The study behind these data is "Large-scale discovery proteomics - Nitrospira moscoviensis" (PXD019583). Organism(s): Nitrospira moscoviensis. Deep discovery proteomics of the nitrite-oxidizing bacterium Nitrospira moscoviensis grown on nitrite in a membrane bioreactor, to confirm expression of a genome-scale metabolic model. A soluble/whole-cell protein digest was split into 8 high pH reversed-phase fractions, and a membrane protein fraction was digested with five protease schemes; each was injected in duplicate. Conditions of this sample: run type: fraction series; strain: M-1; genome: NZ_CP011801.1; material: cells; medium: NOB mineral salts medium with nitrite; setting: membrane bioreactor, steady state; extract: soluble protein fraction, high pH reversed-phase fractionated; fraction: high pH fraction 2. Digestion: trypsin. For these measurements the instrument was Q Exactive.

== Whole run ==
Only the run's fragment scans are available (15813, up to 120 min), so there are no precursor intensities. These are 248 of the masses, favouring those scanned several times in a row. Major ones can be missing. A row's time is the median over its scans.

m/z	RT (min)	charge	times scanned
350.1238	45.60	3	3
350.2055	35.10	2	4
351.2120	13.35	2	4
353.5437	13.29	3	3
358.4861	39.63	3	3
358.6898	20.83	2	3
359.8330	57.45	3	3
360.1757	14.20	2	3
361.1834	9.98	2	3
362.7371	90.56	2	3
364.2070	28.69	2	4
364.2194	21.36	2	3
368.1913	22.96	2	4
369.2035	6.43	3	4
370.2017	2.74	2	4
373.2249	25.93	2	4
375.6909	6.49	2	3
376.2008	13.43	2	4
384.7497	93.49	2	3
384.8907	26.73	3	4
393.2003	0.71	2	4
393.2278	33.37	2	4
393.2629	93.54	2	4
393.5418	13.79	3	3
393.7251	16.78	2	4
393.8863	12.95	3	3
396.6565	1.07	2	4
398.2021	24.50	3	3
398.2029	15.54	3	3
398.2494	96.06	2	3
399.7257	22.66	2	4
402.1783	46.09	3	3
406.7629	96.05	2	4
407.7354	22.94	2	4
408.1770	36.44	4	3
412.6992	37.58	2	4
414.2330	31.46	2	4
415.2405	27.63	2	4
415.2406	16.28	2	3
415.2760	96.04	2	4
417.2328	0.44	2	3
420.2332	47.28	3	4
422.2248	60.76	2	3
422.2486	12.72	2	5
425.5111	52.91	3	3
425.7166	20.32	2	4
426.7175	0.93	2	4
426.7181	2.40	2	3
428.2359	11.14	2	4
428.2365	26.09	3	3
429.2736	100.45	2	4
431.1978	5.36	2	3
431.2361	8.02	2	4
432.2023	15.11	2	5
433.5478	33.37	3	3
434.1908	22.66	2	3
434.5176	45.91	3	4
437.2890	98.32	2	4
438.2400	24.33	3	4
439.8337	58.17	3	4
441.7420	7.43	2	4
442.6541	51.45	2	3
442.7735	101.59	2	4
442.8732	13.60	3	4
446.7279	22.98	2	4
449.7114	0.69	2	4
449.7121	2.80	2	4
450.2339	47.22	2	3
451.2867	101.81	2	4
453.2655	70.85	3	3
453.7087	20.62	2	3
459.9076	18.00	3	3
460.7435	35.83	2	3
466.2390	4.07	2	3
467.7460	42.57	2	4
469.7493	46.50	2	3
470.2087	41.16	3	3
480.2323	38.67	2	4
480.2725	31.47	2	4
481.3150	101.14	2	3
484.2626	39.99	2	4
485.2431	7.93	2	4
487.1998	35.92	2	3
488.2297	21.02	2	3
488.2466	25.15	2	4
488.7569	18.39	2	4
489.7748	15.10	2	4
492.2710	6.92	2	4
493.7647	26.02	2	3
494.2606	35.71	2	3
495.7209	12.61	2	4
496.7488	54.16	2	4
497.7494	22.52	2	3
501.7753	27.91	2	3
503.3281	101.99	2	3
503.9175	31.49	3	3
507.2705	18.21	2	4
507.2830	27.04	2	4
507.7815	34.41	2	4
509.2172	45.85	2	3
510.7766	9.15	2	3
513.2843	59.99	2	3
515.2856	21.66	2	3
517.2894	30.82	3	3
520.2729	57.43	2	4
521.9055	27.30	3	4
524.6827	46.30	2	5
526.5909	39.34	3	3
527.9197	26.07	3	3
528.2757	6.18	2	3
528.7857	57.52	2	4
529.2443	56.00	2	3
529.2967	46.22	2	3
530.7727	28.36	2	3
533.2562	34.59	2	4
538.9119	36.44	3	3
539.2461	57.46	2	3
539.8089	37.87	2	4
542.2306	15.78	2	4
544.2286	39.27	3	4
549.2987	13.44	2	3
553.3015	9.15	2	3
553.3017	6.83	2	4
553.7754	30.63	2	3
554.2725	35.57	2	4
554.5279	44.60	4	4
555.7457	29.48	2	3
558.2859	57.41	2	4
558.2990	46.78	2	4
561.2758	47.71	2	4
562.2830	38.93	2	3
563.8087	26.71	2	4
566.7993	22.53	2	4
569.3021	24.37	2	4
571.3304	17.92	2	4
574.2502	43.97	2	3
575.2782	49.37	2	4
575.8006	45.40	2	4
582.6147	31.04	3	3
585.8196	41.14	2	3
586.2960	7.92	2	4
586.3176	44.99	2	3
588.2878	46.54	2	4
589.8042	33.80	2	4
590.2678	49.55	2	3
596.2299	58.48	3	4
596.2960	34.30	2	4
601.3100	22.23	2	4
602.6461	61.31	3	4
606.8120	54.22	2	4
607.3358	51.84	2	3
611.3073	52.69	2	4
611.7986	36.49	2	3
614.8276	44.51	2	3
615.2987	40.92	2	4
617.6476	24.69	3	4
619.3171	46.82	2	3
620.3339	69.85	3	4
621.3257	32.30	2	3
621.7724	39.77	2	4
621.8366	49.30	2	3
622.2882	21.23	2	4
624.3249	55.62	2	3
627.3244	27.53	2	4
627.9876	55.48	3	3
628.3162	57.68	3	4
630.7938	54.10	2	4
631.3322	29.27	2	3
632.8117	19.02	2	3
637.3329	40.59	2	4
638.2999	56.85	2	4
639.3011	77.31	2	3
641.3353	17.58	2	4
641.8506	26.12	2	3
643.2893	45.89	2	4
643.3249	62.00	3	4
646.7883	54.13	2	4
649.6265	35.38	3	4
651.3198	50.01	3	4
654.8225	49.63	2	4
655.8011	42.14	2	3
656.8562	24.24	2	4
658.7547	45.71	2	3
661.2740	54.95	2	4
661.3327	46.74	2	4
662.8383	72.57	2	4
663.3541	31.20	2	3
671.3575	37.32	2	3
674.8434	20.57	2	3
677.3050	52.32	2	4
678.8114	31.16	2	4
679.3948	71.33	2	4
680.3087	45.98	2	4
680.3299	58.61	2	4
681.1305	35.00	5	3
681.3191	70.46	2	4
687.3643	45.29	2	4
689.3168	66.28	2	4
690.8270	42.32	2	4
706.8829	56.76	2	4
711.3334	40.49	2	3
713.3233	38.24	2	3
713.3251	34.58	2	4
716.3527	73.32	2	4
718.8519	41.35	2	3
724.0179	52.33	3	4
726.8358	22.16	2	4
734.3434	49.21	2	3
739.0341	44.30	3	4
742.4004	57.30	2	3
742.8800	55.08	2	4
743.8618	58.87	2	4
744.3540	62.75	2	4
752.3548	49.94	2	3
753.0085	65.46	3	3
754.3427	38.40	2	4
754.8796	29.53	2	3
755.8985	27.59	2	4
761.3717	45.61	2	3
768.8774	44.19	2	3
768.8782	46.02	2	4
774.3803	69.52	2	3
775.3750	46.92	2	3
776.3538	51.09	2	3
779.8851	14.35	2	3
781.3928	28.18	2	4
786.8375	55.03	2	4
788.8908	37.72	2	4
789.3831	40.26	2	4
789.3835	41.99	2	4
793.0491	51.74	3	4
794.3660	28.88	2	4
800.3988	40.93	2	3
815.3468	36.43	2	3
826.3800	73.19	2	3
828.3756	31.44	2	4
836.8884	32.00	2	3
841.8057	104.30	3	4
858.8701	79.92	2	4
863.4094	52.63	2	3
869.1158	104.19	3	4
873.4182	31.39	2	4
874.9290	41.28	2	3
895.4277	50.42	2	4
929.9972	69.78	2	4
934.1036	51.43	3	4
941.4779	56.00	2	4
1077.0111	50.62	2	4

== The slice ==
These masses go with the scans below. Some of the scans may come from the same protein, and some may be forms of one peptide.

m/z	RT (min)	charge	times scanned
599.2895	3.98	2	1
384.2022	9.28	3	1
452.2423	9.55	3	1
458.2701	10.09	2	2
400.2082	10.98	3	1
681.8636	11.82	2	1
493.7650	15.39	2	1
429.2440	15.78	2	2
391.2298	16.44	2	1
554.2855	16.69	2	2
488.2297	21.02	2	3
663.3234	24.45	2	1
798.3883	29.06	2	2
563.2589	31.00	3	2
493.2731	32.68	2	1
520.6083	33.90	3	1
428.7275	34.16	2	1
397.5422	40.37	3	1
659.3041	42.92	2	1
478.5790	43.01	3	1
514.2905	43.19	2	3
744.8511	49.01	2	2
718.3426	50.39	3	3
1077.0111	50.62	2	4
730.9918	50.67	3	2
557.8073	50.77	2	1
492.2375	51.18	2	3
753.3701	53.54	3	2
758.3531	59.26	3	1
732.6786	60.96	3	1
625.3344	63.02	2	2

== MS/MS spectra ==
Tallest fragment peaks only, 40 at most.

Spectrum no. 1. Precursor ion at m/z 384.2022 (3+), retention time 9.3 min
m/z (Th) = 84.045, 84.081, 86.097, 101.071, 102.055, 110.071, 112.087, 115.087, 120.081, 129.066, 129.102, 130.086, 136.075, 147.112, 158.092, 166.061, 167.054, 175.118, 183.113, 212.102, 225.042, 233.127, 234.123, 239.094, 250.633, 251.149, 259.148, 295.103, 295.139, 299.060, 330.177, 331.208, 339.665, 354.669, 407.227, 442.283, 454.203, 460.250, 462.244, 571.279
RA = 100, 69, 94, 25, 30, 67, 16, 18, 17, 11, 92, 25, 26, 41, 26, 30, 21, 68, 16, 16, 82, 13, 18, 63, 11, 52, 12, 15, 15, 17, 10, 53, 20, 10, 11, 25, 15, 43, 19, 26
Identified fragments: 175.118 -> y1, 331.208 -> y3, 460.250 -> y4, 251.149 -> b2, 462.244 -> b4, 158.092 -> y1-NH3, 571.279 -> y5-NH3, 84.045 -> immonium E-H2O, 86.097 -> immonium L/I, 101.071 -> immonium Q, 102.055 -> immonium E, 110.071 -> immonium H, 112.087 -> immonium R-NH3
Putative IDs: {"IHPNTQEGVR": "99%"}
From: Plastocyanin-like domain-containing protein (NITMOv2_3660, A0A0K2GHG0)

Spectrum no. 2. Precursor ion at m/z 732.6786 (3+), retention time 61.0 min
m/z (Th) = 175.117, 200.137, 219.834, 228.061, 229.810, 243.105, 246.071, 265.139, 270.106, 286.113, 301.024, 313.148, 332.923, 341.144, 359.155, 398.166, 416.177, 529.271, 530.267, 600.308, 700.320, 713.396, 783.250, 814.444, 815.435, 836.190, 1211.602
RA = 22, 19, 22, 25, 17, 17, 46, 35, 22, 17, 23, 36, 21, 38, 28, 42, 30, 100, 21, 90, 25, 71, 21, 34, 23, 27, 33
Identified fragments: 175.117 -> y1, 529.271 -> y5, 265.139 -> y5 2+, 600.308 -> y6, 713.396 -> y7, 814.444 -> y8, 1211.602 -> y12, 246.071 -> b2, 359.155 -> b3, 416.177 -> b4, 700.320 -> b7, 228.061 -> b2-H2O, 341.144 -> b3-H2O, 398.166 -> b4-H2O, 270.106 -> int(PGD), 286.113 -> int(GNN)
Putative IDs: {"(+43.01)-DSLGANVGNNPGDQTIAPGAER": "40%"}
From: Plastocyanin-like domain-containing protein (NITMOv2_3660, A0A0K2GHG0), if the peptide is right

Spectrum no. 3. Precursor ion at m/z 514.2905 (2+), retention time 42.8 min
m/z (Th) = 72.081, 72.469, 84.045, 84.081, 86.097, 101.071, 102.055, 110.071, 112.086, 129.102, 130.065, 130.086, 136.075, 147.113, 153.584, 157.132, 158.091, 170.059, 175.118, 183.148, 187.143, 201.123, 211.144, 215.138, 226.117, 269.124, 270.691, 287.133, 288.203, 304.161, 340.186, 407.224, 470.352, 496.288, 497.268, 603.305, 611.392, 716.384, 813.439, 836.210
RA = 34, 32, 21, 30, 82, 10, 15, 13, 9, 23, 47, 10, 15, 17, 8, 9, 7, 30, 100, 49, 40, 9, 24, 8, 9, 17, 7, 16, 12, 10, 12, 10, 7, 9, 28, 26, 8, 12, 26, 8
Identified fragments: 175.118 -> y1, 304.161 -> y2, 603.305 -> y5, 716.384 -> y6, 813.439 -> y7, 407.224 -> y7 2+, 215.138 -> b2, 158.091 -> y1-NH3, 287.133 -> y2-NH3, 187.143 -> a2, 183.148 -> int(LP-CO), 211.144 -> int(LP), 340.186 -> int(PLE), 72.081 -> immonium V, 84.045 -> immonium E-H2O, 86.097 -> immonium L/I, 102.055 -> immonium E, 112.086 -> immonium R-NH3
Putative IDs: {"TLPLEAVER": "99%"}
From: Transcriptional regulatory protein ZraR (zraR, A0A0K2GHG5)

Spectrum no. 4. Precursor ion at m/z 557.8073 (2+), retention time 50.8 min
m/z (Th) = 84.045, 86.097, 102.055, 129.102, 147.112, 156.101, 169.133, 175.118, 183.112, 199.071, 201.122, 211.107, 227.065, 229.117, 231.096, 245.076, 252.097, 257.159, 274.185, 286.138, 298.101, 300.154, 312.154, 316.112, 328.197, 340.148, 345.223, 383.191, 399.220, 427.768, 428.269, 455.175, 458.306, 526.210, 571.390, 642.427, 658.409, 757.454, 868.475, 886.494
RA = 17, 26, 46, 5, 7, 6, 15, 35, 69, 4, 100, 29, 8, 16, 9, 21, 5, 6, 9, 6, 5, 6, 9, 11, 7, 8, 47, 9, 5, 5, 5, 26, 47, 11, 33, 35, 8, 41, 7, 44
Identified fragments: 175.118 -> y1, 274.185 -> y2, 345.223 -> y3, 458.306 -> y4, 571.390 -> y5, 642.427 -> y6, 757.454 -> y7, 886.494 -> y8, 229.117 -> b2, 257.159 -> y2-NH3, 328.197 -> y3-NH3, 211.107 -> b2-H2O, 340.148 -> b3-H2O, 455.175 -> b4-H2O, 526.210 -> b5-H2O, 102.055 -> a1, 201.122 -> a2, 227.065 -> int(ED-H2O), 245.076 -> int(ED), 298.101 -> int(EDA-H2O), 300.154 -> int(DAL), 316.112 -> int(EDA), 84.045 -> immonium E-H2O, 86.097 -> immonium L/I
Putative IDs: {"EVEDALIAVR": "99%"}
From: RND efflux system, outer membrane factor lipoprotein (ttgC, A0A0K2G6B8)

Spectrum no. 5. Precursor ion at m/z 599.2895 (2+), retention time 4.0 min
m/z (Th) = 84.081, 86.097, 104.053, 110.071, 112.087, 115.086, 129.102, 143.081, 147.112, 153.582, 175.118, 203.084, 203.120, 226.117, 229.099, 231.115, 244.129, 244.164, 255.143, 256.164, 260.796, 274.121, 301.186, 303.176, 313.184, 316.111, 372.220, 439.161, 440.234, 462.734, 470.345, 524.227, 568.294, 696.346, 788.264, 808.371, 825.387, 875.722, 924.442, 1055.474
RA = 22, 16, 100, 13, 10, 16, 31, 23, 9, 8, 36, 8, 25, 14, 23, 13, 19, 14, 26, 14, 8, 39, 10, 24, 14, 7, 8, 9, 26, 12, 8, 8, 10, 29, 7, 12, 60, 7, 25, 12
Identified fragments: 175.118 -> y1, 303.176 -> y2, 440.234 -> y3, 568.294 -> y4, 696.346 -> y5, 825.387 -> y6, 462.734 -> y7 2+, 143.081 -> b2, 274.121 -> b3, 808.371 -> y6-NH3, 115.086 -> a2, 203.084 -> int(AM), 203.120 -> int(MV-CO), 231.115 -> int(MV), 104.053 -> immonium M, 110.071 -> immonium H, 112.087 -> immonium R-NH3
Putative IDs: {"AAMVEQQHQR": "99%"}
From: Plastocyanin-like domain-containing protein (NITMOv2_3660, A0A0K2GHG0)

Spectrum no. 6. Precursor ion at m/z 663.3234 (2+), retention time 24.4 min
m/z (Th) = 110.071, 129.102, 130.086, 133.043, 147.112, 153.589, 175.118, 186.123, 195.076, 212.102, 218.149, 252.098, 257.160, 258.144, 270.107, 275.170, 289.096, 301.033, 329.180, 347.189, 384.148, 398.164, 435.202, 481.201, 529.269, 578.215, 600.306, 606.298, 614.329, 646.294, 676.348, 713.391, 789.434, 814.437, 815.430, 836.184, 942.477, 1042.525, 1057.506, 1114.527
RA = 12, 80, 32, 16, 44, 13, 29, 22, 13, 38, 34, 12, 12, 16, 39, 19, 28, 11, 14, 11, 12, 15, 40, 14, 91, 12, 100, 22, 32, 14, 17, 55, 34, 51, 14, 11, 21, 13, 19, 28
Identified fragments: 175.118 -> y1, 529.269 -> y5, 600.306 -> y6, 713.391 -> y7, 814.437 -> y8, 942.477 -> y9, 1057.506 -> y10, 1114.527 -> y11, 606.298 -> y12 2+, 212.102 -> b2, 384.148 -> b4, 195.076 -> b2-NH3, 252.098 -> b3-NH3, 270.107 -> int(PGD), 398.164 -> int(PGDQ)
Putative IDs: {"NPGDQTIAPGAER": "99%"}
From: Plastocyanin-like domain-containing protein (NITMOv2_3660, A0A0K2GHG0)

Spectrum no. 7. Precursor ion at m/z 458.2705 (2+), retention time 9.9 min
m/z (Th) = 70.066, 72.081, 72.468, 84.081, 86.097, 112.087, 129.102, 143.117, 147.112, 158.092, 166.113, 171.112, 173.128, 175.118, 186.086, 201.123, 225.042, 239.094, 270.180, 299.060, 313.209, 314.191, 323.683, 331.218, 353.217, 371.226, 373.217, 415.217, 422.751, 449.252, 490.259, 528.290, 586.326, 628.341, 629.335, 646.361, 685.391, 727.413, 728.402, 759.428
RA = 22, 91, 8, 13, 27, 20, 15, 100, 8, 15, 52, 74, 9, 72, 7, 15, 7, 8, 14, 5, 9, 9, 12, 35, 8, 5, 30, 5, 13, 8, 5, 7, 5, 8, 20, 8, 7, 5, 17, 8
Identified fragments: 175.118 -> y1, 331.218 -> y2, 646.361 -> y5, 323.683 -> y5 2+, 373.217 -> y6 2+, 422.751 -> y7 2+, 171.112 -> b2, 270.180 -> b3, 371.226 -> b4, 158.092 -> y1-NH3, 313.209 -> y2-H2O, 314.191 -> y2-NH3, 528.290 -> y4-NH3, 629.335 -> y5-NH3, 727.413 -> y6-H2O, 728.402 -> y6-NH3, 353.217 -> b4-H2O, 143.117 -> a2, 173.128 -> int(VT-CO), 201.123 -> int(VT), 415.217 -> int(VTVD), 72.081 -> immonium V, 112.087 -> immonium R-NH3
Putative IDs: {"AVVTVDRR": "99%"}
From: Putative Histidine kinase family (NITMOv2_2701, A0A0K2GER9)

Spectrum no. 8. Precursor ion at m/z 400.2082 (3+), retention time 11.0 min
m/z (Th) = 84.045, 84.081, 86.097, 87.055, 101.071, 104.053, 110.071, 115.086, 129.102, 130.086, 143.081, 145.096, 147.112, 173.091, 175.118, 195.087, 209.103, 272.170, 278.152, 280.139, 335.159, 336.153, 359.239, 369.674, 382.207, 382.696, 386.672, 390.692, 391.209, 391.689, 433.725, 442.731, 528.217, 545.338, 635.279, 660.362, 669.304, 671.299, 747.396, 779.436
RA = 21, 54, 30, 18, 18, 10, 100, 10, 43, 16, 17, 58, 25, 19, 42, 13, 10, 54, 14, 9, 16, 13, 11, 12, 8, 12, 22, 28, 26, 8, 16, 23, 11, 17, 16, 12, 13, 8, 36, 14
Identified fragments: 175.118 -> y1, 359.239 -> y3, 545.338 -> y5, 660.362 -> y6, 747.396 -> y7, 442.731 -> y8 2+, 173.091 -> b2, 433.725 -> y8-H2O 2+, 145.096 -> a2, 115.086 -> int(AA-CO), 143.081 -> int(AA), 209.103 -> int(AH), 280.139 -> int(AAH), 86.097 -> immonium L/I, 110.071 -> immonium H
Putative IDs: {"TAAAHSDSVAIR": "99%"}
From: Carbamoyl phosphate synthase large chain (carB, A0A0K2GFT3)

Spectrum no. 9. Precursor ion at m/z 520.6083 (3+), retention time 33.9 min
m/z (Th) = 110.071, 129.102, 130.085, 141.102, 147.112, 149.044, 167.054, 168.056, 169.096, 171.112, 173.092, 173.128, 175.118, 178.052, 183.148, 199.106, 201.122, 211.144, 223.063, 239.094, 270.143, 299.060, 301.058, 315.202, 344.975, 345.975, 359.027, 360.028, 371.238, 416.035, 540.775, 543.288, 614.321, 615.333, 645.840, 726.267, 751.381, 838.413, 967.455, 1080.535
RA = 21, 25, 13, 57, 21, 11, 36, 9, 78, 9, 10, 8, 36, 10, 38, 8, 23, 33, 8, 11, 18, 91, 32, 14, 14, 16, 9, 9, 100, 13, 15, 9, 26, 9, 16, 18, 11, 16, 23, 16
Identified fragments: 175.118 -> y1, 371.238 -> y3, 543.288 -> y5, 614.321 -> y6, 751.381 -> y7, 838.413 -> y8, 967.455 -> y9, 1080.535 -> y10, 540.775 -> y10 2+, 645.840 -> y12 2+, 169.096 -> b2, 270.143 -> b3, 141.102 -> a2, 171.112 -> int(TP-CO), 173.092 -> int(AT), 183.148 -> int(PI-CO), 199.106 -> int(TP), 211.144 -> int(PI), 110.071 -> immonium H
Putative IDs: {"PATPIIESHAGDPVR": "99%"}
From: Plastocyanin-like domain-containing protein (NITMOv2_3660, A0A0K2GHG0)

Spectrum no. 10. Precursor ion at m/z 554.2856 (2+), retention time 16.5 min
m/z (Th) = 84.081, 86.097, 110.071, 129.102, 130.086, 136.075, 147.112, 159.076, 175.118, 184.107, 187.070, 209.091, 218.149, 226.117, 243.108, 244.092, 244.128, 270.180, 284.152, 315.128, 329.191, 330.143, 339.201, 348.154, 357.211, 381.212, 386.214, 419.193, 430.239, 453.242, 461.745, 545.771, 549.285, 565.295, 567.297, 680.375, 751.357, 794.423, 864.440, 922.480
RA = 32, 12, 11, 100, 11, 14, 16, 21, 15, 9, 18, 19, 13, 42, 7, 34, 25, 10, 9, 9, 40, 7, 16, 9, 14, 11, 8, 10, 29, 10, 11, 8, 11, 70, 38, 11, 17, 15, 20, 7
Identified fragments: 147.112 -> y1, 218.149 -> y2, 381.212 -> y3, 565.295 -> y5, 751.357 -> y7, 864.440 -> y8, 244.128 -> b2, 357.211 -> b3, 129.102 -> y1-H2O, 130.086 -> y1-NH3, 226.117 -> b2-H2O, 339.201 -> b3-H2O, 545.771 -> p-NH3 2+, 330.143 -> int(PSY-H2O), 348.154 -> int(PSY), 419.193 -> int(PSYA), 84.081 -> immonium K-NH3, 86.097 -> immonium L/I, 136.075 -> immonium Y
Putative IDs: {"DKLADPSYAK": "99%"}
From: Adenylate kinase (adk, A0A0K2G9N7)
Another precursor seems to contribute: DAGANLHTPGR (2+), giving 175.118 -> y1, 187.070 -> b2, 244.092 -> b3, 315.128 -> b4, 329.191 -> y3, 430.239 -> y4, 567.297 -> y5, 680.375 -> y6, 794.423 -> y7, 922.480 -> y9

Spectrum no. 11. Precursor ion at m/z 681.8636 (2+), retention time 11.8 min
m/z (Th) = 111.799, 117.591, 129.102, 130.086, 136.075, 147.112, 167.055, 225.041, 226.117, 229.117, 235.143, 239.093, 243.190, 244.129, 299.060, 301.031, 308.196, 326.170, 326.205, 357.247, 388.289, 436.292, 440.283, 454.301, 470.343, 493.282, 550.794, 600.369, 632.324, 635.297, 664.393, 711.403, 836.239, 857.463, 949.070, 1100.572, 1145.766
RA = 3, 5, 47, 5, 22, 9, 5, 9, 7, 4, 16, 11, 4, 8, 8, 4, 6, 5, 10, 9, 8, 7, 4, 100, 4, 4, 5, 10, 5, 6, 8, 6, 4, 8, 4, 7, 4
Identified fragments: 147.112 -> y1, 388.289 -> y3, 600.369 -> y5, 857.463 -> y7, 493.282 -> y8 2+, 1100.572 -> y9, 550.794 -> y9 2+, 632.324 -> y10 2+, 635.297 -> b5, 129.102 -> y1-H2O, 130.086 -> y1-NH3, 711.403 -> y6-NH3, 235.143 -> a2, 326.170 -> int(PDL), 136.075 -> immonium Y
Putative IDs: {"VYDKEQPDLKK": "99%"}
From: Plastocyanin-like domain-containing protein (NITMOv2_3660, A0A0K2GHG0)

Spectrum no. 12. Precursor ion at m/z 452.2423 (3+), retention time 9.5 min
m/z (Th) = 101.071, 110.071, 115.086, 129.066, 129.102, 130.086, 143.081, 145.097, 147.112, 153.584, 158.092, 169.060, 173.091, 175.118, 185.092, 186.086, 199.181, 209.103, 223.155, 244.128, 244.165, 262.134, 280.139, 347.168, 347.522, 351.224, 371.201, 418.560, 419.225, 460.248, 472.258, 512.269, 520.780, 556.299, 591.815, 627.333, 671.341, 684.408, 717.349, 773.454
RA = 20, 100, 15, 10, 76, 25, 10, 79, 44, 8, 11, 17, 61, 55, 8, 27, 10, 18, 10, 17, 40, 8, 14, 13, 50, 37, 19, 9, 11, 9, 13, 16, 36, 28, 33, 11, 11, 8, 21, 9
Relative to scan 8, this peptide measures about 156.10 Da heavier. The peaks in common include scan 8's b2 and y1. Moved by the same mass, divided by the ion's charge: that scan's y8 2+ to 520.780 (y9 2+ here).
Identified fragments: 175.118 -> y1, 351.224 -> y6 2+, 520.780 -> y9 2+, 556.299 -> y10 2+, 371.201 -> y10 3+, 591.815 -> y11 2+, 627.333 -> y12 2+, 418.560 -> y12 3+, 173.091 -> b2, 244.128 -> b3, 158.092 -> y1-NH3, 684.408 -> y6-NH3, 512.269 -> y9-NH3 2+, 145.097 -> a2, 115.086 -> int(AA-CO), 143.081 -> int(AA), 209.103 -> int(AH), 280.139 -> int(AAH), 110.071 -> immonium H
Putative IDs: {"TAAAHSDSVAIRR": "99%"}
From: Carbamoyl phosphate synthase large chain (carB, A0A0K2GFT3)

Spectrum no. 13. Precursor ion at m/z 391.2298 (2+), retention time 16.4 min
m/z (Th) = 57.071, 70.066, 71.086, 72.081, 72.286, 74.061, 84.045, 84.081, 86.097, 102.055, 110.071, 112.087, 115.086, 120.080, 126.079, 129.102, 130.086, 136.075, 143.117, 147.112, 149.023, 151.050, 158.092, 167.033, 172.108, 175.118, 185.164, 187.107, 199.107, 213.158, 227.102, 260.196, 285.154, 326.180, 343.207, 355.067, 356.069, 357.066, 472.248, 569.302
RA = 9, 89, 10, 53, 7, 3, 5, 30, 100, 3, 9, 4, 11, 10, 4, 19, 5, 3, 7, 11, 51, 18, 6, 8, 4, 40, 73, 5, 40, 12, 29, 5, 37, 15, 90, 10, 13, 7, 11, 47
Identified fragments: 175.118 -> y1, 343.207 -> y3, 472.248 -> y4, 569.302 -> y5, 285.154 -> y5 2+, 213.158 -> b2, 158.092 -> y1-NH3, 326.180 -> y3-NH3, 185.164 -> a2, 199.107 -> int(PE-CO), 227.102 -> int(PE), 70.066 -> immonium P, 72.081 -> immonium V, 84.045 -> immonium E-H2O, 86.097 -> immonium L/I, 102.055 -> immonium E, 112.087 -> immonium R-NH3
Putative IDs: {"LVPEPAR": "98%"}
From: histidine kinase (NITMOv2_0714, A0A0K2G890)

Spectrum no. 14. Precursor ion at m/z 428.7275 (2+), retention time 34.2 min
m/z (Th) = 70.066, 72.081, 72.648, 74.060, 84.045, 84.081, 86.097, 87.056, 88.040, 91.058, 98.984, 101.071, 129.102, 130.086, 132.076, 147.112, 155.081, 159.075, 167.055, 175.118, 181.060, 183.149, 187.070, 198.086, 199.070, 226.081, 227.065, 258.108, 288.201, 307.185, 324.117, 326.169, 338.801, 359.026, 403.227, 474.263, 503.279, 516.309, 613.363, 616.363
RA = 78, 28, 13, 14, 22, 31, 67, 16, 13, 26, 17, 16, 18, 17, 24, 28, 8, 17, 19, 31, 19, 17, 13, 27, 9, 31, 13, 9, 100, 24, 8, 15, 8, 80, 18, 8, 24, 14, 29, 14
Identified fragments: 175.118 -> y1, 288.201 -> y2, 403.227 -> y3, 516.309 -> y4, 613.363 -> y5, 307.185 -> y5 2+, 226.081 -> b2-H2O, 227.065 -> b2-NH3, 324.117 -> b3-NH3, 101.071 -> a1, 326.169 -> int(DPL), 70.066 -> immonium P, 84.045 -> immonium Q-NH3, 86.097 -> immonium L/I, 88.040 -> immonium D
Putative IDs: {"QDPLDIR": "99%"}
From: histidine kinase (NITMOv2_0714, A0A0K2G890)

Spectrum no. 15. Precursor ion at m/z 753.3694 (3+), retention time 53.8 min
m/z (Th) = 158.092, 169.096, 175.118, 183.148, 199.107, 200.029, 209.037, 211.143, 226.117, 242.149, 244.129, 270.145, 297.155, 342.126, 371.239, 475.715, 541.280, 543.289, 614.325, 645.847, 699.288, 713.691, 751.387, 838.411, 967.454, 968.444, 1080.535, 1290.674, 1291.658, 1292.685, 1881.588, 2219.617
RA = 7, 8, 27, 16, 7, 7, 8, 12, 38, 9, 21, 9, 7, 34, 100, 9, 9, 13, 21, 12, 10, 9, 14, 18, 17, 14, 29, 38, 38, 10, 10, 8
Against scan 9, this peptide measures about 698.28 Da heavier. Recurring here: scan 9's y3, y5, y6, y7, y8, y9, y10 and y12 2+. Moved by the same mass: scan 9's b3 to 968.444 (b9 here).
Identified fragments: 175.118 -> y1, 371.239 -> y3, 543.289 -> y5, 614.325 -> y6, 751.387 -> y7, 838.411 -> y8, 967.454 -> y9, 1080.535 -> y10, 1290.674 -> y12, 645.847 -> y12 2+, 699.288 -> b6, 968.444 -> b9, 1291.658 -> b12, 158.092 -> y1-NH3, 475.715 -> b9-H2O 2+, 169.096 -> int(PA), 183.148 -> int(PI-CO), 199.107 -> int(TP), 211.143 -> int(PI), 244.129 -> int(DK), 270.145 -> int(PAT), 342.126 -> int(PED)
Putative IDs: {"(+43.01)-ADKPEDPATPIIESHAGDPVR": "60%"}
From: Plastocyanin-like domain-containing protein (NITMOv2_3660, A0A0K2GHG0), if the peptide is right

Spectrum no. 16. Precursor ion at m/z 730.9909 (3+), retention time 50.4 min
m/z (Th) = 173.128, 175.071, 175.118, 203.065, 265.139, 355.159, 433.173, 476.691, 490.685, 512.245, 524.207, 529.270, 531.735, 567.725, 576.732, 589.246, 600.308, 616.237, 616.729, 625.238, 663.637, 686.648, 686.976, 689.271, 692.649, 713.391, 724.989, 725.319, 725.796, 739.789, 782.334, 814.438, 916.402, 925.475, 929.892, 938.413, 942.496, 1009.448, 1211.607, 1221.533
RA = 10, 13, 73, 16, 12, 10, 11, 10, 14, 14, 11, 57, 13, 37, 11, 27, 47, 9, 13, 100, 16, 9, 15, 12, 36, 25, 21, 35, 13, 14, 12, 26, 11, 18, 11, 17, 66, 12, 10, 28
Identified fragments: 175.118 -> y1, 529.270 -> y5, 265.139 -> y5 2+, 600.308 -> y6, 713.391 -> y7, 814.438 -> y8, 942.496 -> y9, 938.413 -> y19 2+, 663.637 -> y20 3+, 692.649 -> y21 3+, 203.065 -> b2, 512.245 -> y5-NH3, 925.475 -> y9-NH3, 929.892 -> y19-NH3 2+, 355.159 -> b4-H2O, 175.071 -> a2, 724.989 -> p-H2O 3+, 725.319 -> p-NH3 3+
Putative IDs: {"DSLGANVGNNPGDQTIAPGAER + a calcium ion in place of two protons (+37.947 Da) (site open)": "40%"}
From: Plastocyanin-like domain-containing protein (NITMOv2_3660, A0A0K2GHG0), if the peptide is right

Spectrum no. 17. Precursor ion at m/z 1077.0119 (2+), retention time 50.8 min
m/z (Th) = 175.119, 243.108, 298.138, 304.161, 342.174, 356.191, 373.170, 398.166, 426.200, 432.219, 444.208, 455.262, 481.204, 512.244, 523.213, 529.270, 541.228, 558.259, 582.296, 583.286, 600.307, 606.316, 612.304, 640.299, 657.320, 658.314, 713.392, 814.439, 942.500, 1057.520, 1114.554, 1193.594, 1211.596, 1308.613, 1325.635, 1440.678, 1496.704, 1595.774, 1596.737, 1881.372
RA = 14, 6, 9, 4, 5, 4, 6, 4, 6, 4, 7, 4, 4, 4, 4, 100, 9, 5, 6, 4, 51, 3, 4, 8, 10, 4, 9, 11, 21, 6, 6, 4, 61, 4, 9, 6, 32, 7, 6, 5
Compared with scan 6, the neutral mass is about 827.38 Da heavier. Recurring here: scan 6's y1, y5, y6, y7, y8 and y10.
Identified fragments: 175.119 -> y1, 304.161 -> y2, 432.219 -> y4, 529.270 -> y5, 600.307 -> y6, 713.392 -> y7, 814.439 -> y8, 942.500 -> y9, 1057.520 -> y10, 1114.554 -> y11, 1211.596 -> y12, 1325.635 -> y13, 1496.704 -> y15, 1595.774 -> y16, 373.170 -> b4, 444.208 -> b5, 657.320 -> b7, 512.244 -> y5-NH3, 582.296 -> y6-H2O, 583.286 -> y6-NH3, 1193.594 -> y12-H2O, 1308.613 -> y13-NH3, 298.138 -> b3-H2O, 426.200 -> b5-H2O, 541.228 -> b6-NH3, 640.299 -> b7-NH3, 243.108 -> int(GAN), 342.174 -> int(GANV), 356.191 -> int(LGAN), 398.166 -> int(PGDQ)
Putative IDs: {"DSLGANVGNNPGDQTIAPGAER": "99%"}
From: Plastocyanin-like domain-containing protein (NITMOv2_3660, A0A0K2GHG0)

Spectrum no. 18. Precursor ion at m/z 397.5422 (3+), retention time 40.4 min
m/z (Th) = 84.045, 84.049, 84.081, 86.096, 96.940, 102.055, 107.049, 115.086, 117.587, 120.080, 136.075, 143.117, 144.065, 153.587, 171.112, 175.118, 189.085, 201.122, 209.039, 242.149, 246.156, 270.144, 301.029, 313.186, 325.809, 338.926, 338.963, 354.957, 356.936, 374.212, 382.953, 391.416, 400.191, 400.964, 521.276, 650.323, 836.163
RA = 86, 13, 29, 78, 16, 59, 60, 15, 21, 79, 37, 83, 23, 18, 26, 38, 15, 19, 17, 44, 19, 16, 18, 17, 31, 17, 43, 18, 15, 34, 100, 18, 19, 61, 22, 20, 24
Identified fragments: 175.118 -> y1, 246.156 -> y2, 374.212 -> y3, 521.276 -> y4, 650.323 -> y5, 171.112 -> b2, 242.149 -> b3, 313.186 -> b4, 143.117 -> a2, 84.045 -> immonium E-H2O, 102.055 -> immonium E, 120.080 -> immonium F
Putative IDs: {"AVAAVEEFQAR": "99%"}
From: RND efflux system, outer membrane factor lipoprotein (ttgC, A0A0K2G6B8)

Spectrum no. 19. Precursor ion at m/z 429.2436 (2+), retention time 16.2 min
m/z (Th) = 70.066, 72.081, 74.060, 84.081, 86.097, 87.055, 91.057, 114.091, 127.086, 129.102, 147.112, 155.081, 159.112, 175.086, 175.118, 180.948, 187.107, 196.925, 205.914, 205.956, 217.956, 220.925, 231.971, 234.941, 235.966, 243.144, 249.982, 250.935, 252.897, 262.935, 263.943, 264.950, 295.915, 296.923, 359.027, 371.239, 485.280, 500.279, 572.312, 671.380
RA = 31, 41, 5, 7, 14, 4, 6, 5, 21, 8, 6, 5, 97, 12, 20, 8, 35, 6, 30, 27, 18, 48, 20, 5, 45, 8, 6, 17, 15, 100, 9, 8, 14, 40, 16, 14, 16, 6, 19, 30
Identified fragments: 175.118 -> y1, 485.280 -> y4, 243.144 -> y4 2+, 572.312 -> y5, 671.380 -> y6, 187.107 -> b2, 159.112 -> a2, 70.066 -> immonium P, 72.081 -> immonium V, 87.055 -> immonium N
Putative IDs: {"SVVSPNVR": "99%"}
From: Uncharacterized protein (NITMOv2_4842, A0A0K2GJS9)

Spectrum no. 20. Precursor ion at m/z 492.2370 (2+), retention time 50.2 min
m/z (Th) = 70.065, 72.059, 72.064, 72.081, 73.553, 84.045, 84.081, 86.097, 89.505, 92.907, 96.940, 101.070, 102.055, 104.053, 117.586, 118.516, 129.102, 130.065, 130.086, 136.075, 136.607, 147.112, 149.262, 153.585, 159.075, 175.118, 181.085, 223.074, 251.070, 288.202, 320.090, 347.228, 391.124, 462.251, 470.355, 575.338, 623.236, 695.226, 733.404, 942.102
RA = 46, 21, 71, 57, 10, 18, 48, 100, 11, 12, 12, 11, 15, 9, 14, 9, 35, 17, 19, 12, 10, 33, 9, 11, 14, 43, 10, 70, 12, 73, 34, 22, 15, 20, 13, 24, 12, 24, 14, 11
Identified fragments: no assignments
Putative IDs: unknown

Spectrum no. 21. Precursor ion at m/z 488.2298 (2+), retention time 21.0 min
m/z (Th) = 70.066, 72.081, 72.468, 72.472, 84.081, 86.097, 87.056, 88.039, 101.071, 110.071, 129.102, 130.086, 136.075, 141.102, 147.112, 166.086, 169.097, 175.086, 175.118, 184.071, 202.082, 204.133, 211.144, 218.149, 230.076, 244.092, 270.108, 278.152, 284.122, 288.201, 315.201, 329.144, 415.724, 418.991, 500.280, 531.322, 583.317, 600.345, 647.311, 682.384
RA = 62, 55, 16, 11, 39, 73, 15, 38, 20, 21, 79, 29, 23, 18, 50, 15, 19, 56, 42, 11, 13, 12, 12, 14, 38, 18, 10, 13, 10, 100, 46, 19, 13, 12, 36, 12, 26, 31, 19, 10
Identified fragments: 175.118 -> y1, 288.201 -> y2, 500.280 -> y4, 647.311 -> y5, 230.076 -> b2, 329.144 -> b3, 583.317 -> y5-CH4SO, 682.384 -> y6-CH4SO, 87.056 -> a1, 202.082 -> a2, 70.066 -> immonium P, 72.081 -> immonium V, 86.097 -> immonium L/I, 88.039 -> immonium D
Putative IDs: {"NDVM(+15.99)PDLR": "99%"}
From: Plastocyanin-like domain-containing protein (NITMOv2_3660, A0A0K2GHG0)

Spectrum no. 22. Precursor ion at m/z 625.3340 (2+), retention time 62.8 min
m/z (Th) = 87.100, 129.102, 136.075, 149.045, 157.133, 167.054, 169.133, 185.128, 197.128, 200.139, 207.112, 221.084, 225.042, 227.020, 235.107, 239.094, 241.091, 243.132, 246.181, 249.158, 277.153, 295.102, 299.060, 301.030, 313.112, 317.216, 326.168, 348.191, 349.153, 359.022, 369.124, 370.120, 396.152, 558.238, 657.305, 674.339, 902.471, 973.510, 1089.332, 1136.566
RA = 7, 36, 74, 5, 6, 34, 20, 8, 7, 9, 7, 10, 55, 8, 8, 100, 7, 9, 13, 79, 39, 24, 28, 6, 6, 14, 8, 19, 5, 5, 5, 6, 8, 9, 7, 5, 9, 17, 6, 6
Identified fragments: 246.181 -> y2, 317.216 -> y3, 902.471 -> y8, 973.510 -> y9, 1136.566 -> y10, 277.153 -> b2, 348.191 -> b3, 249.158 -> a2, 136.075 -> immonium Y
Putative IDs: {"IYALEEDVAKV": "99%"}
From: Plastocyanin-like domain-containing protein (NITMOv2_3660, A0A0K2GHG0)

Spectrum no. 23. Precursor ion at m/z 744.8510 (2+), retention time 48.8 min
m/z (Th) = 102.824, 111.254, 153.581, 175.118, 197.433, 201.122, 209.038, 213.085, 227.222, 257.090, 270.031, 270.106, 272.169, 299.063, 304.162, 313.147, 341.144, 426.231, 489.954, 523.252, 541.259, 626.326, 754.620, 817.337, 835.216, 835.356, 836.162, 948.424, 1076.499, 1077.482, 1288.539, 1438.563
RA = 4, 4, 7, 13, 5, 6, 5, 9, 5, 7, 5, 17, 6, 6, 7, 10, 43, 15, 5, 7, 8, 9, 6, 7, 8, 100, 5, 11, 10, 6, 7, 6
Identified fragments: 175.118 -> y1, 304.162 -> y2, 835.356 -> y7, 1076.499 -> y10, 201.122 -> b2, 541.259 -> b6, 523.252 -> b6-H2O, 213.085 -> int(PD), 270.106 -> int(PDG), 341.144 -> int(PDGA)
Putative IDs: {"LSPDGAIPSSMEER": "90%"}
From: Putative Esterase, beta-lactamase family (NITMOv2_0634, A0A0K2G814)

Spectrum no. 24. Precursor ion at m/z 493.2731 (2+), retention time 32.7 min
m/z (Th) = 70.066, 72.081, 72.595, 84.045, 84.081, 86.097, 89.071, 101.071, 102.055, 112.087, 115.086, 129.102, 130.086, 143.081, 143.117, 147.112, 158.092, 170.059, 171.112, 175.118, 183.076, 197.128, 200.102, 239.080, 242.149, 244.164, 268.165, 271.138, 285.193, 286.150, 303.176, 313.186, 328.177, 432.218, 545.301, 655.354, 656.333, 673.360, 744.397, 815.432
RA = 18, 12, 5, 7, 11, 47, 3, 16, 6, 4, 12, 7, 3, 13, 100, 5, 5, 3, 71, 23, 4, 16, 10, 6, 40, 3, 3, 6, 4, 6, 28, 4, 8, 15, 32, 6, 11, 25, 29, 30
Identified fragments: 175.118 -> y1, 303.176 -> y2, 432.218 -> y3, 545.301 -> y4, 673.360 -> y5, 744.397 -> y6, 815.432 -> y7, 171.112 -> b2, 242.149 -> b3, 313.186 -> b4, 158.092 -> y1-NH3, 286.150 -> y2-NH3, 655.354 -> y5-H2O, 656.333 -> y5-NH3, 328.177 -> y5-H2O 2+, 143.117 -> a2, 285.193 -> a4, 115.086 -> int(AA-CO), 143.081 -> int(AA), 200.102 -> int(AQ), 271.138 -> int(AAQ), 84.045 -> immonium E-H2O, 86.097 -> immonium L/I, 101.071 -> immonium Q, 102.055 -> immonium E, 112.087 -> immonium R-NH3
Putative IDs: {"GLAAQLEQR": "99%"}
From: Putative Histidine kinase family (NITMOv2_2701, A0A0K2GER9)

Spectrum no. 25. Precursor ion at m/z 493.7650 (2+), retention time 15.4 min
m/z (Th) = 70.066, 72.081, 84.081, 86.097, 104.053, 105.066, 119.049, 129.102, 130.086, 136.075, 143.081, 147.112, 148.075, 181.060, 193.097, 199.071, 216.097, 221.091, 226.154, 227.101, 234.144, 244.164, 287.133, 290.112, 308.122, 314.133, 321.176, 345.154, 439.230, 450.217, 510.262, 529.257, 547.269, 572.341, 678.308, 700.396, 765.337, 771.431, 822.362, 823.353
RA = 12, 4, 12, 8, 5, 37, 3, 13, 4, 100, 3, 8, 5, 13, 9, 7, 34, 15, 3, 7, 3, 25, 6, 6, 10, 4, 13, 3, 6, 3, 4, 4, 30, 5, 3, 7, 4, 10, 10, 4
Identified fragments: 147.112 -> y1, 244.164 -> y2, 572.341 -> y6, 700.396 -> y8, 771.431 -> y9, 216.097 -> b2, 287.133 -> b3, 129.102 -> y1-H2O, 130.086 -> y1-NH3, 226.154 -> y2-H2O, 199.071 -> b2-NH3, 70.066 -> immonium P, 84.081 -> immonium K-NH3, 86.097 -> immonium L/I
Putative IDs: {"SQAGAGASLPK": "99%"}
From: Carbamoyl phosphate synthase large chain (carB, A0A0K2GFT3)
Another precursor seems to contribute: YGSMPESSK (2+), giving 221.091 -> b2, 234.144 -> y2, 308.122 -> b3, 321.176 -> y3, 450.217 -> y4, 547.269 -> y5, 678.308 -> y6, 765.337 -> y7, 822.362 -> y8

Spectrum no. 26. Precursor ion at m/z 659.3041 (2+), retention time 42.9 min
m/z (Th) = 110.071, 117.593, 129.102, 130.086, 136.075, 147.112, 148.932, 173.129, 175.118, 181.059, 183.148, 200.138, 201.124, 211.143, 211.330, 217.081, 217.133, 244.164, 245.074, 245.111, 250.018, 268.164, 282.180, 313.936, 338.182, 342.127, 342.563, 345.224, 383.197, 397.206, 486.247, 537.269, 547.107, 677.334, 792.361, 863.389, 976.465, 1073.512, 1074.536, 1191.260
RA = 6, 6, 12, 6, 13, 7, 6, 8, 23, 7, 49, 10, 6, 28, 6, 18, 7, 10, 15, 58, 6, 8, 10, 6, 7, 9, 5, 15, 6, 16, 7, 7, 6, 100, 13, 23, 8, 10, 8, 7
Identified fragments: 175.118 -> y1, 338.182 -> y2, 677.334 -> y5, 792.361 -> y6, 863.389 -> y7, 537.269 -> y9 2+, 245.074 -> b2, 342.127 -> b3, 217.081 -> a2, 282.180 -> int(PLA), 397.206 -> int(PLAD), 136.075 -> immonium Y
Putative IDs: {"DEPLADPNQYR": "99%"}
From: Pup--protein ligase (NITMOv2_0805, A0A0K2G8H4)

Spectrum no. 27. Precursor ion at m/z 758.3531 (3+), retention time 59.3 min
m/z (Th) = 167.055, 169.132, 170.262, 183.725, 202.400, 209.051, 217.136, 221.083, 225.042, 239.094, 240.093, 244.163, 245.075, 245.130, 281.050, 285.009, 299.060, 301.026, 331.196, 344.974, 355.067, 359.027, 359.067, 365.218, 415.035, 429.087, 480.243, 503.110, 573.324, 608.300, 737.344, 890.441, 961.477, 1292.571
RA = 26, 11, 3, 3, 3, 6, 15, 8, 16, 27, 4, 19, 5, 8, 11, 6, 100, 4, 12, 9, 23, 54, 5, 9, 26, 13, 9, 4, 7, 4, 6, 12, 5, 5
Identified fragments: 244.163 -> y2, 331.196 -> y3, 573.324 -> y5, 890.441 -> y8, 961.477 -> y9, 1292.571 -> y12, 245.130 -> b2, 217.136 -> a2
Putative IDs: {"IMPPAVDQESDEASTEELSPK": "90%"}
From: Arginine--tRNA ligase (argS, A0A0K2GGE3)

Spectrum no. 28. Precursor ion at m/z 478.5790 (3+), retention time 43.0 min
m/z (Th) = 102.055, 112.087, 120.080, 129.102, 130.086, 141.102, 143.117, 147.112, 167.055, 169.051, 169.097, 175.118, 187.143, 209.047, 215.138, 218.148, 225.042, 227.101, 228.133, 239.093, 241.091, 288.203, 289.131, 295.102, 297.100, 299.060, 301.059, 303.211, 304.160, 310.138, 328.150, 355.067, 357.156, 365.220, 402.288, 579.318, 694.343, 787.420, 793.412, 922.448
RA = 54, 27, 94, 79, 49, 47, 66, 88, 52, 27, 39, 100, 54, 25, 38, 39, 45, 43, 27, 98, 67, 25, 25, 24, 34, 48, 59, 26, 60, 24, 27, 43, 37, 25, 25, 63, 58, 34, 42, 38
Identified fragments: 147.112 -> y1, 303.211 -> y2, 579.318 -> y4, 694.343 -> y5, 793.412 -> y6, 922.448 -> y7, 169.097 -> b2, 129.102 -> y1-H2O, 130.086 -> y1-NH3, 141.102 -> a2, 310.138 -> int(PET-H2O), 328.150 -> int(PET), 102.055 -> immonium E, 112.087 -> immonium R-NH3, 120.080 -> immonium F
Putative IDs: {"APETIEVDFERK": "99%"}
From: Plastocyanin-like domain-containing protein (NITMOv2_3660, A0A0K2GHG0)

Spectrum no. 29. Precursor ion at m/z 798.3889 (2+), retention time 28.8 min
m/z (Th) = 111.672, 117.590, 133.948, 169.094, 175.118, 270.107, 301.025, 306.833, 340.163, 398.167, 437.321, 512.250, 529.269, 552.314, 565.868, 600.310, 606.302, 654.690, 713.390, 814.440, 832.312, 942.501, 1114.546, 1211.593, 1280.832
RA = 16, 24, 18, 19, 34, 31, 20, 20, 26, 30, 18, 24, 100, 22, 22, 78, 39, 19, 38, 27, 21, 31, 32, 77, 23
Relative to scan 6, this peptide measures about 270.13 Da heavier. The peaks in common include scan 6's y1, y5, y6, y7, y8, y11 and y12 2+.
Identified fragments: 175.118 -> y1, 529.269 -> y5, 600.310 -> y6, 713.390 -> y7, 814.440 -> y8, 942.501 -> y9, 1114.546 -> y11, 1211.593 -> y12, 606.302 -> y12 2+, 512.250 -> y5-NH3, 270.107 -> int(PGD), 398.167 -> int(PGDQ)
Putative IDs: {"VGNNPGDQTIAPGAER": "99%"}
From: Plastocyanin-like domain-containing protein (NITMOv2_3660, A0A0K2GHG0)

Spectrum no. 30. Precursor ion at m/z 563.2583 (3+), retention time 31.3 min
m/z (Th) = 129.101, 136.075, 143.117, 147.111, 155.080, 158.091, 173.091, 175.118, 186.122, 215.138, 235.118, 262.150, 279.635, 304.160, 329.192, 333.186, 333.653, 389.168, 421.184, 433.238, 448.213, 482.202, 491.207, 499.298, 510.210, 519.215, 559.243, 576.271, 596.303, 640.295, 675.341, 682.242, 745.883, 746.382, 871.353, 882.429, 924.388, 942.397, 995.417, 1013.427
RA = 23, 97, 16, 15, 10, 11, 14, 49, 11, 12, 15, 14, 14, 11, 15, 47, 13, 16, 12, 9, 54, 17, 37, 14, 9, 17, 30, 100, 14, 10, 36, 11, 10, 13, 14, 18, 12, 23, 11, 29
Identified fragments: 175.118 -> y1, 262.150 -> y2, 333.186 -> y3, 448.213 -> y4, 576.271 -> y5, 675.341 -> y6, 746.382 -> y7, 871.353 -> b8, 942.397 -> b9, 1013.427 -> b10, 158.091 -> y1-NH3, 559.243 -> y5-NH3, 279.635 -> y5-H2O 2+, 924.388 -> b9-H2O, 995.417 -> b10-H2O, 235.118 -> int(PH), 421.184 -> int(PHAD), 136.075 -> immonium Y
Putative IDs: {"YGTPHADEAAVQDASR": "99%"}
From: Lipid A export ATP-binding/permease protein MsbA (msbA, A0A0K2GHZ7)

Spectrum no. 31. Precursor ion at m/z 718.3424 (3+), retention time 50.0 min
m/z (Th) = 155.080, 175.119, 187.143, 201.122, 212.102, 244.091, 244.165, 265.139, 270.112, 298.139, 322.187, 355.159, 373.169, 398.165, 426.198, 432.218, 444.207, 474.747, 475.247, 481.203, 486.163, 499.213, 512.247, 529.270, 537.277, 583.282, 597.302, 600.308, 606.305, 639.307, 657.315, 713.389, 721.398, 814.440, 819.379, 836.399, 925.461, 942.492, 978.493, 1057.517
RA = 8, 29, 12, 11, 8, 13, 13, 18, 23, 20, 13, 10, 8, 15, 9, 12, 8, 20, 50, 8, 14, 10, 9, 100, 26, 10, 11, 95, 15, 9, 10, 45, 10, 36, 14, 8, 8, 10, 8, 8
The same neutral mass as scan 17, at another charge. Shared peaks include scan 17's y1, y4, y5, y6, y7, y8, y9 and y10.
Identified fragments: 175.119 -> y1, 432.218 -> y4, 529.270 -> y5, 265.139 -> y5 2+, 600.308 -> y6, 713.389 -> y7, 814.440 -> y8, 942.492 -> y9, 1057.517 -> y10, 606.305 -> y12 2+, 373.169 -> b4, 444.207 -> b5, 657.315 -> b7, 512.247 -> y5-NH3, 583.282 -> y6-NH3, 925.461 -> y9-NH3, 597.302 -> y12-H2O 2+, 298.139 -> b3-H2O, 355.159 -> b4-H2O, 426.198 -> b5-H2O, 639.307 -> b7-H2O, 155.080 -> int(PG), 201.122 -> int(SL), 212.102 -> int(NP), 244.091 -> int(DQ), 398.165 -> int(PGDQ), 499.213 -> int(PGDQT)
Putative IDs: {"DSLGANVGNNPGDQTIAPGAER": "99%"}
From: Plastocyanin-like domain-containing protein (NITMOv2_3660, A0A0K2GHG0)

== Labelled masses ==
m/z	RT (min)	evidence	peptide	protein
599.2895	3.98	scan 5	AAMVEQQHQR	Plastocyanin-like domain-containing protein (A0A0K2GHG0)
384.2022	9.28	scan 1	IHPNTQEGVR	Plastocyanin-like domain-containing protein (A0A0K2GHG0)
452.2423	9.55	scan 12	TAAAHSDSVAIRR	carB
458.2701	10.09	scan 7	AVVTVDRR	Putative Histidine kinase family (A0A0K2GER9)
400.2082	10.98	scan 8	TAAAHSDSVAIR	carB
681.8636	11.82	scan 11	VYDKEQPDLKK	Plastocyanin-like domain-containing protein (A0A0K2GHG0)
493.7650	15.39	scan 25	SQAGAGASLPK	carB
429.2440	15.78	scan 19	SVVSPNVR	Uncharacterized protein (A0A0K2GJS9)
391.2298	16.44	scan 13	LVPEPAR	histidine kinase (A0A0K2G890)
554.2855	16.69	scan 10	DKLADPSYAK	adk
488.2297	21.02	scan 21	NDVM(+15.99)PDLR	Plastocyanin-like domain-containing protein (A0A0K2GHG0)
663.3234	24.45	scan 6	NPGDQTIAPGAER	Plastocyanin-like domain-containing protein (A0A0K2GHG0)
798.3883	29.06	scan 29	VGNNPGDQTIAPGAER	Plastocyanin-like domain-containing protein (A0A0K2GHG0)
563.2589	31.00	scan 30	YGTPHADEAAVQDASR	msbA
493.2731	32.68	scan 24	GLAAQLEQR	Putative Histidine kinase family (A0A0K2GER9)
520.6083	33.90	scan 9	PATPIIESHAGDPVR	Plastocyanin-like domain-containing protein (A0A0K2GHG0)
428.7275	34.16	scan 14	QDPLDIR	histidine kinase (A0A0K2G890)
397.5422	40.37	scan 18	AVAAVEEFQAR	ttgC
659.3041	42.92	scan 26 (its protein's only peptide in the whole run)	DEPLADPNQYR	Pup--protein ligase (A0A0K2G8H4) (rests on one peptide)
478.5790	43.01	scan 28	APETIEVDFERK	Plastocyanin-like domain-containing protein (A0A0K2GHG0)
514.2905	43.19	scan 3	TLPLEAVER	zraR
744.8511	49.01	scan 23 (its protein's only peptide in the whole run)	LSPDGAIPSSMEER	Putative Esterase, beta-lactamase family (A0A0K2G814) (rests on one peptide)
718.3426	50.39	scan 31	DSLGANVGNNPGDQTIAPGAER	Plastocyanin-like domain-containing protein (A0A0K2GHG0)
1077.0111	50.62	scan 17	DSLGANVGNNPGDQTIAPGAER	Plastocyanin-like domain-containing protein (A0A0K2GHG0)
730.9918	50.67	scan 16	DSLGANVGNNPGDQTIAPGAER with a calcium ion in place of two protons (+37.947 Da) (unlocalised) (only a guess)	Plastocyanin-like domain-containing protein (A0A0K2GHG0), if the peptide is right
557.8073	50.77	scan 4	EVEDALIAVR	ttgC
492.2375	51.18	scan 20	unassigned	-
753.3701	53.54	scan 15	(+43.01)-ADKPEDPATPIIESHAGDPVR (uncertain)	Plastocyanin-like domain-containing protein (A0A0K2GHG0), if the peptide is right
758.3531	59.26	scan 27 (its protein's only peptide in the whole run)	IMPPAVDQESDEASTEELSPK	argS (rests on one peptide)
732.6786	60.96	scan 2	(+43.01)-DSLGANVGNNPGDQTIAPGAER (only a guess)	Plastocyanin-like domain-containing protein (A0A0K2GHG0), if the peptide is right
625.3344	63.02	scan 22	IYALEEDVAKV	Plastocyanin-like domain-containing protein (A0A0K2GHG0)

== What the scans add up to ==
- Scans 1, 5, 6, 9, 11, 17, 21, 22, 28, 29 and 31: 10 peptides of Plastocyanin-like domain-containing protein (NITMOv2_3660, A0A0K2GHG0). These scans cover residues 69-78, 269-278, 543-550, 1193-1203, 1246-1257, 1267-1277, 1322-1343 and 1484-1498 of its 1614 residues. Scans 2, 15 and 16 may belong here too.
- Scans 4 and 18: 2 peptides of RND efflux system, outer membrane factor lipoprotein (ttgC, A0A0K2G6B8). These scans cover residues 83-93 and 383-392 of its 478 residues.
- Scans 7 and 24: 2 peptides of Putative Histidine kinase family (NITMOv2_2701, A0A0K2GER9). These scans cover residues 258-266 and 424-431 of its 685 residues.
- Scans 8, 12 and 25: 3 peptides of Carbamoyl phosphate synthase large chain (carB, A0A0K2GFT3). These scans cover residues 941-951 and 1029-1041 of its 1084 residues.
- Scans 13 and 14: 2 peptides of histidine kinase (NITMOv2_0714, A0A0K2G890). These scans cover residues 443-449 and 515-521 of its 618 residues.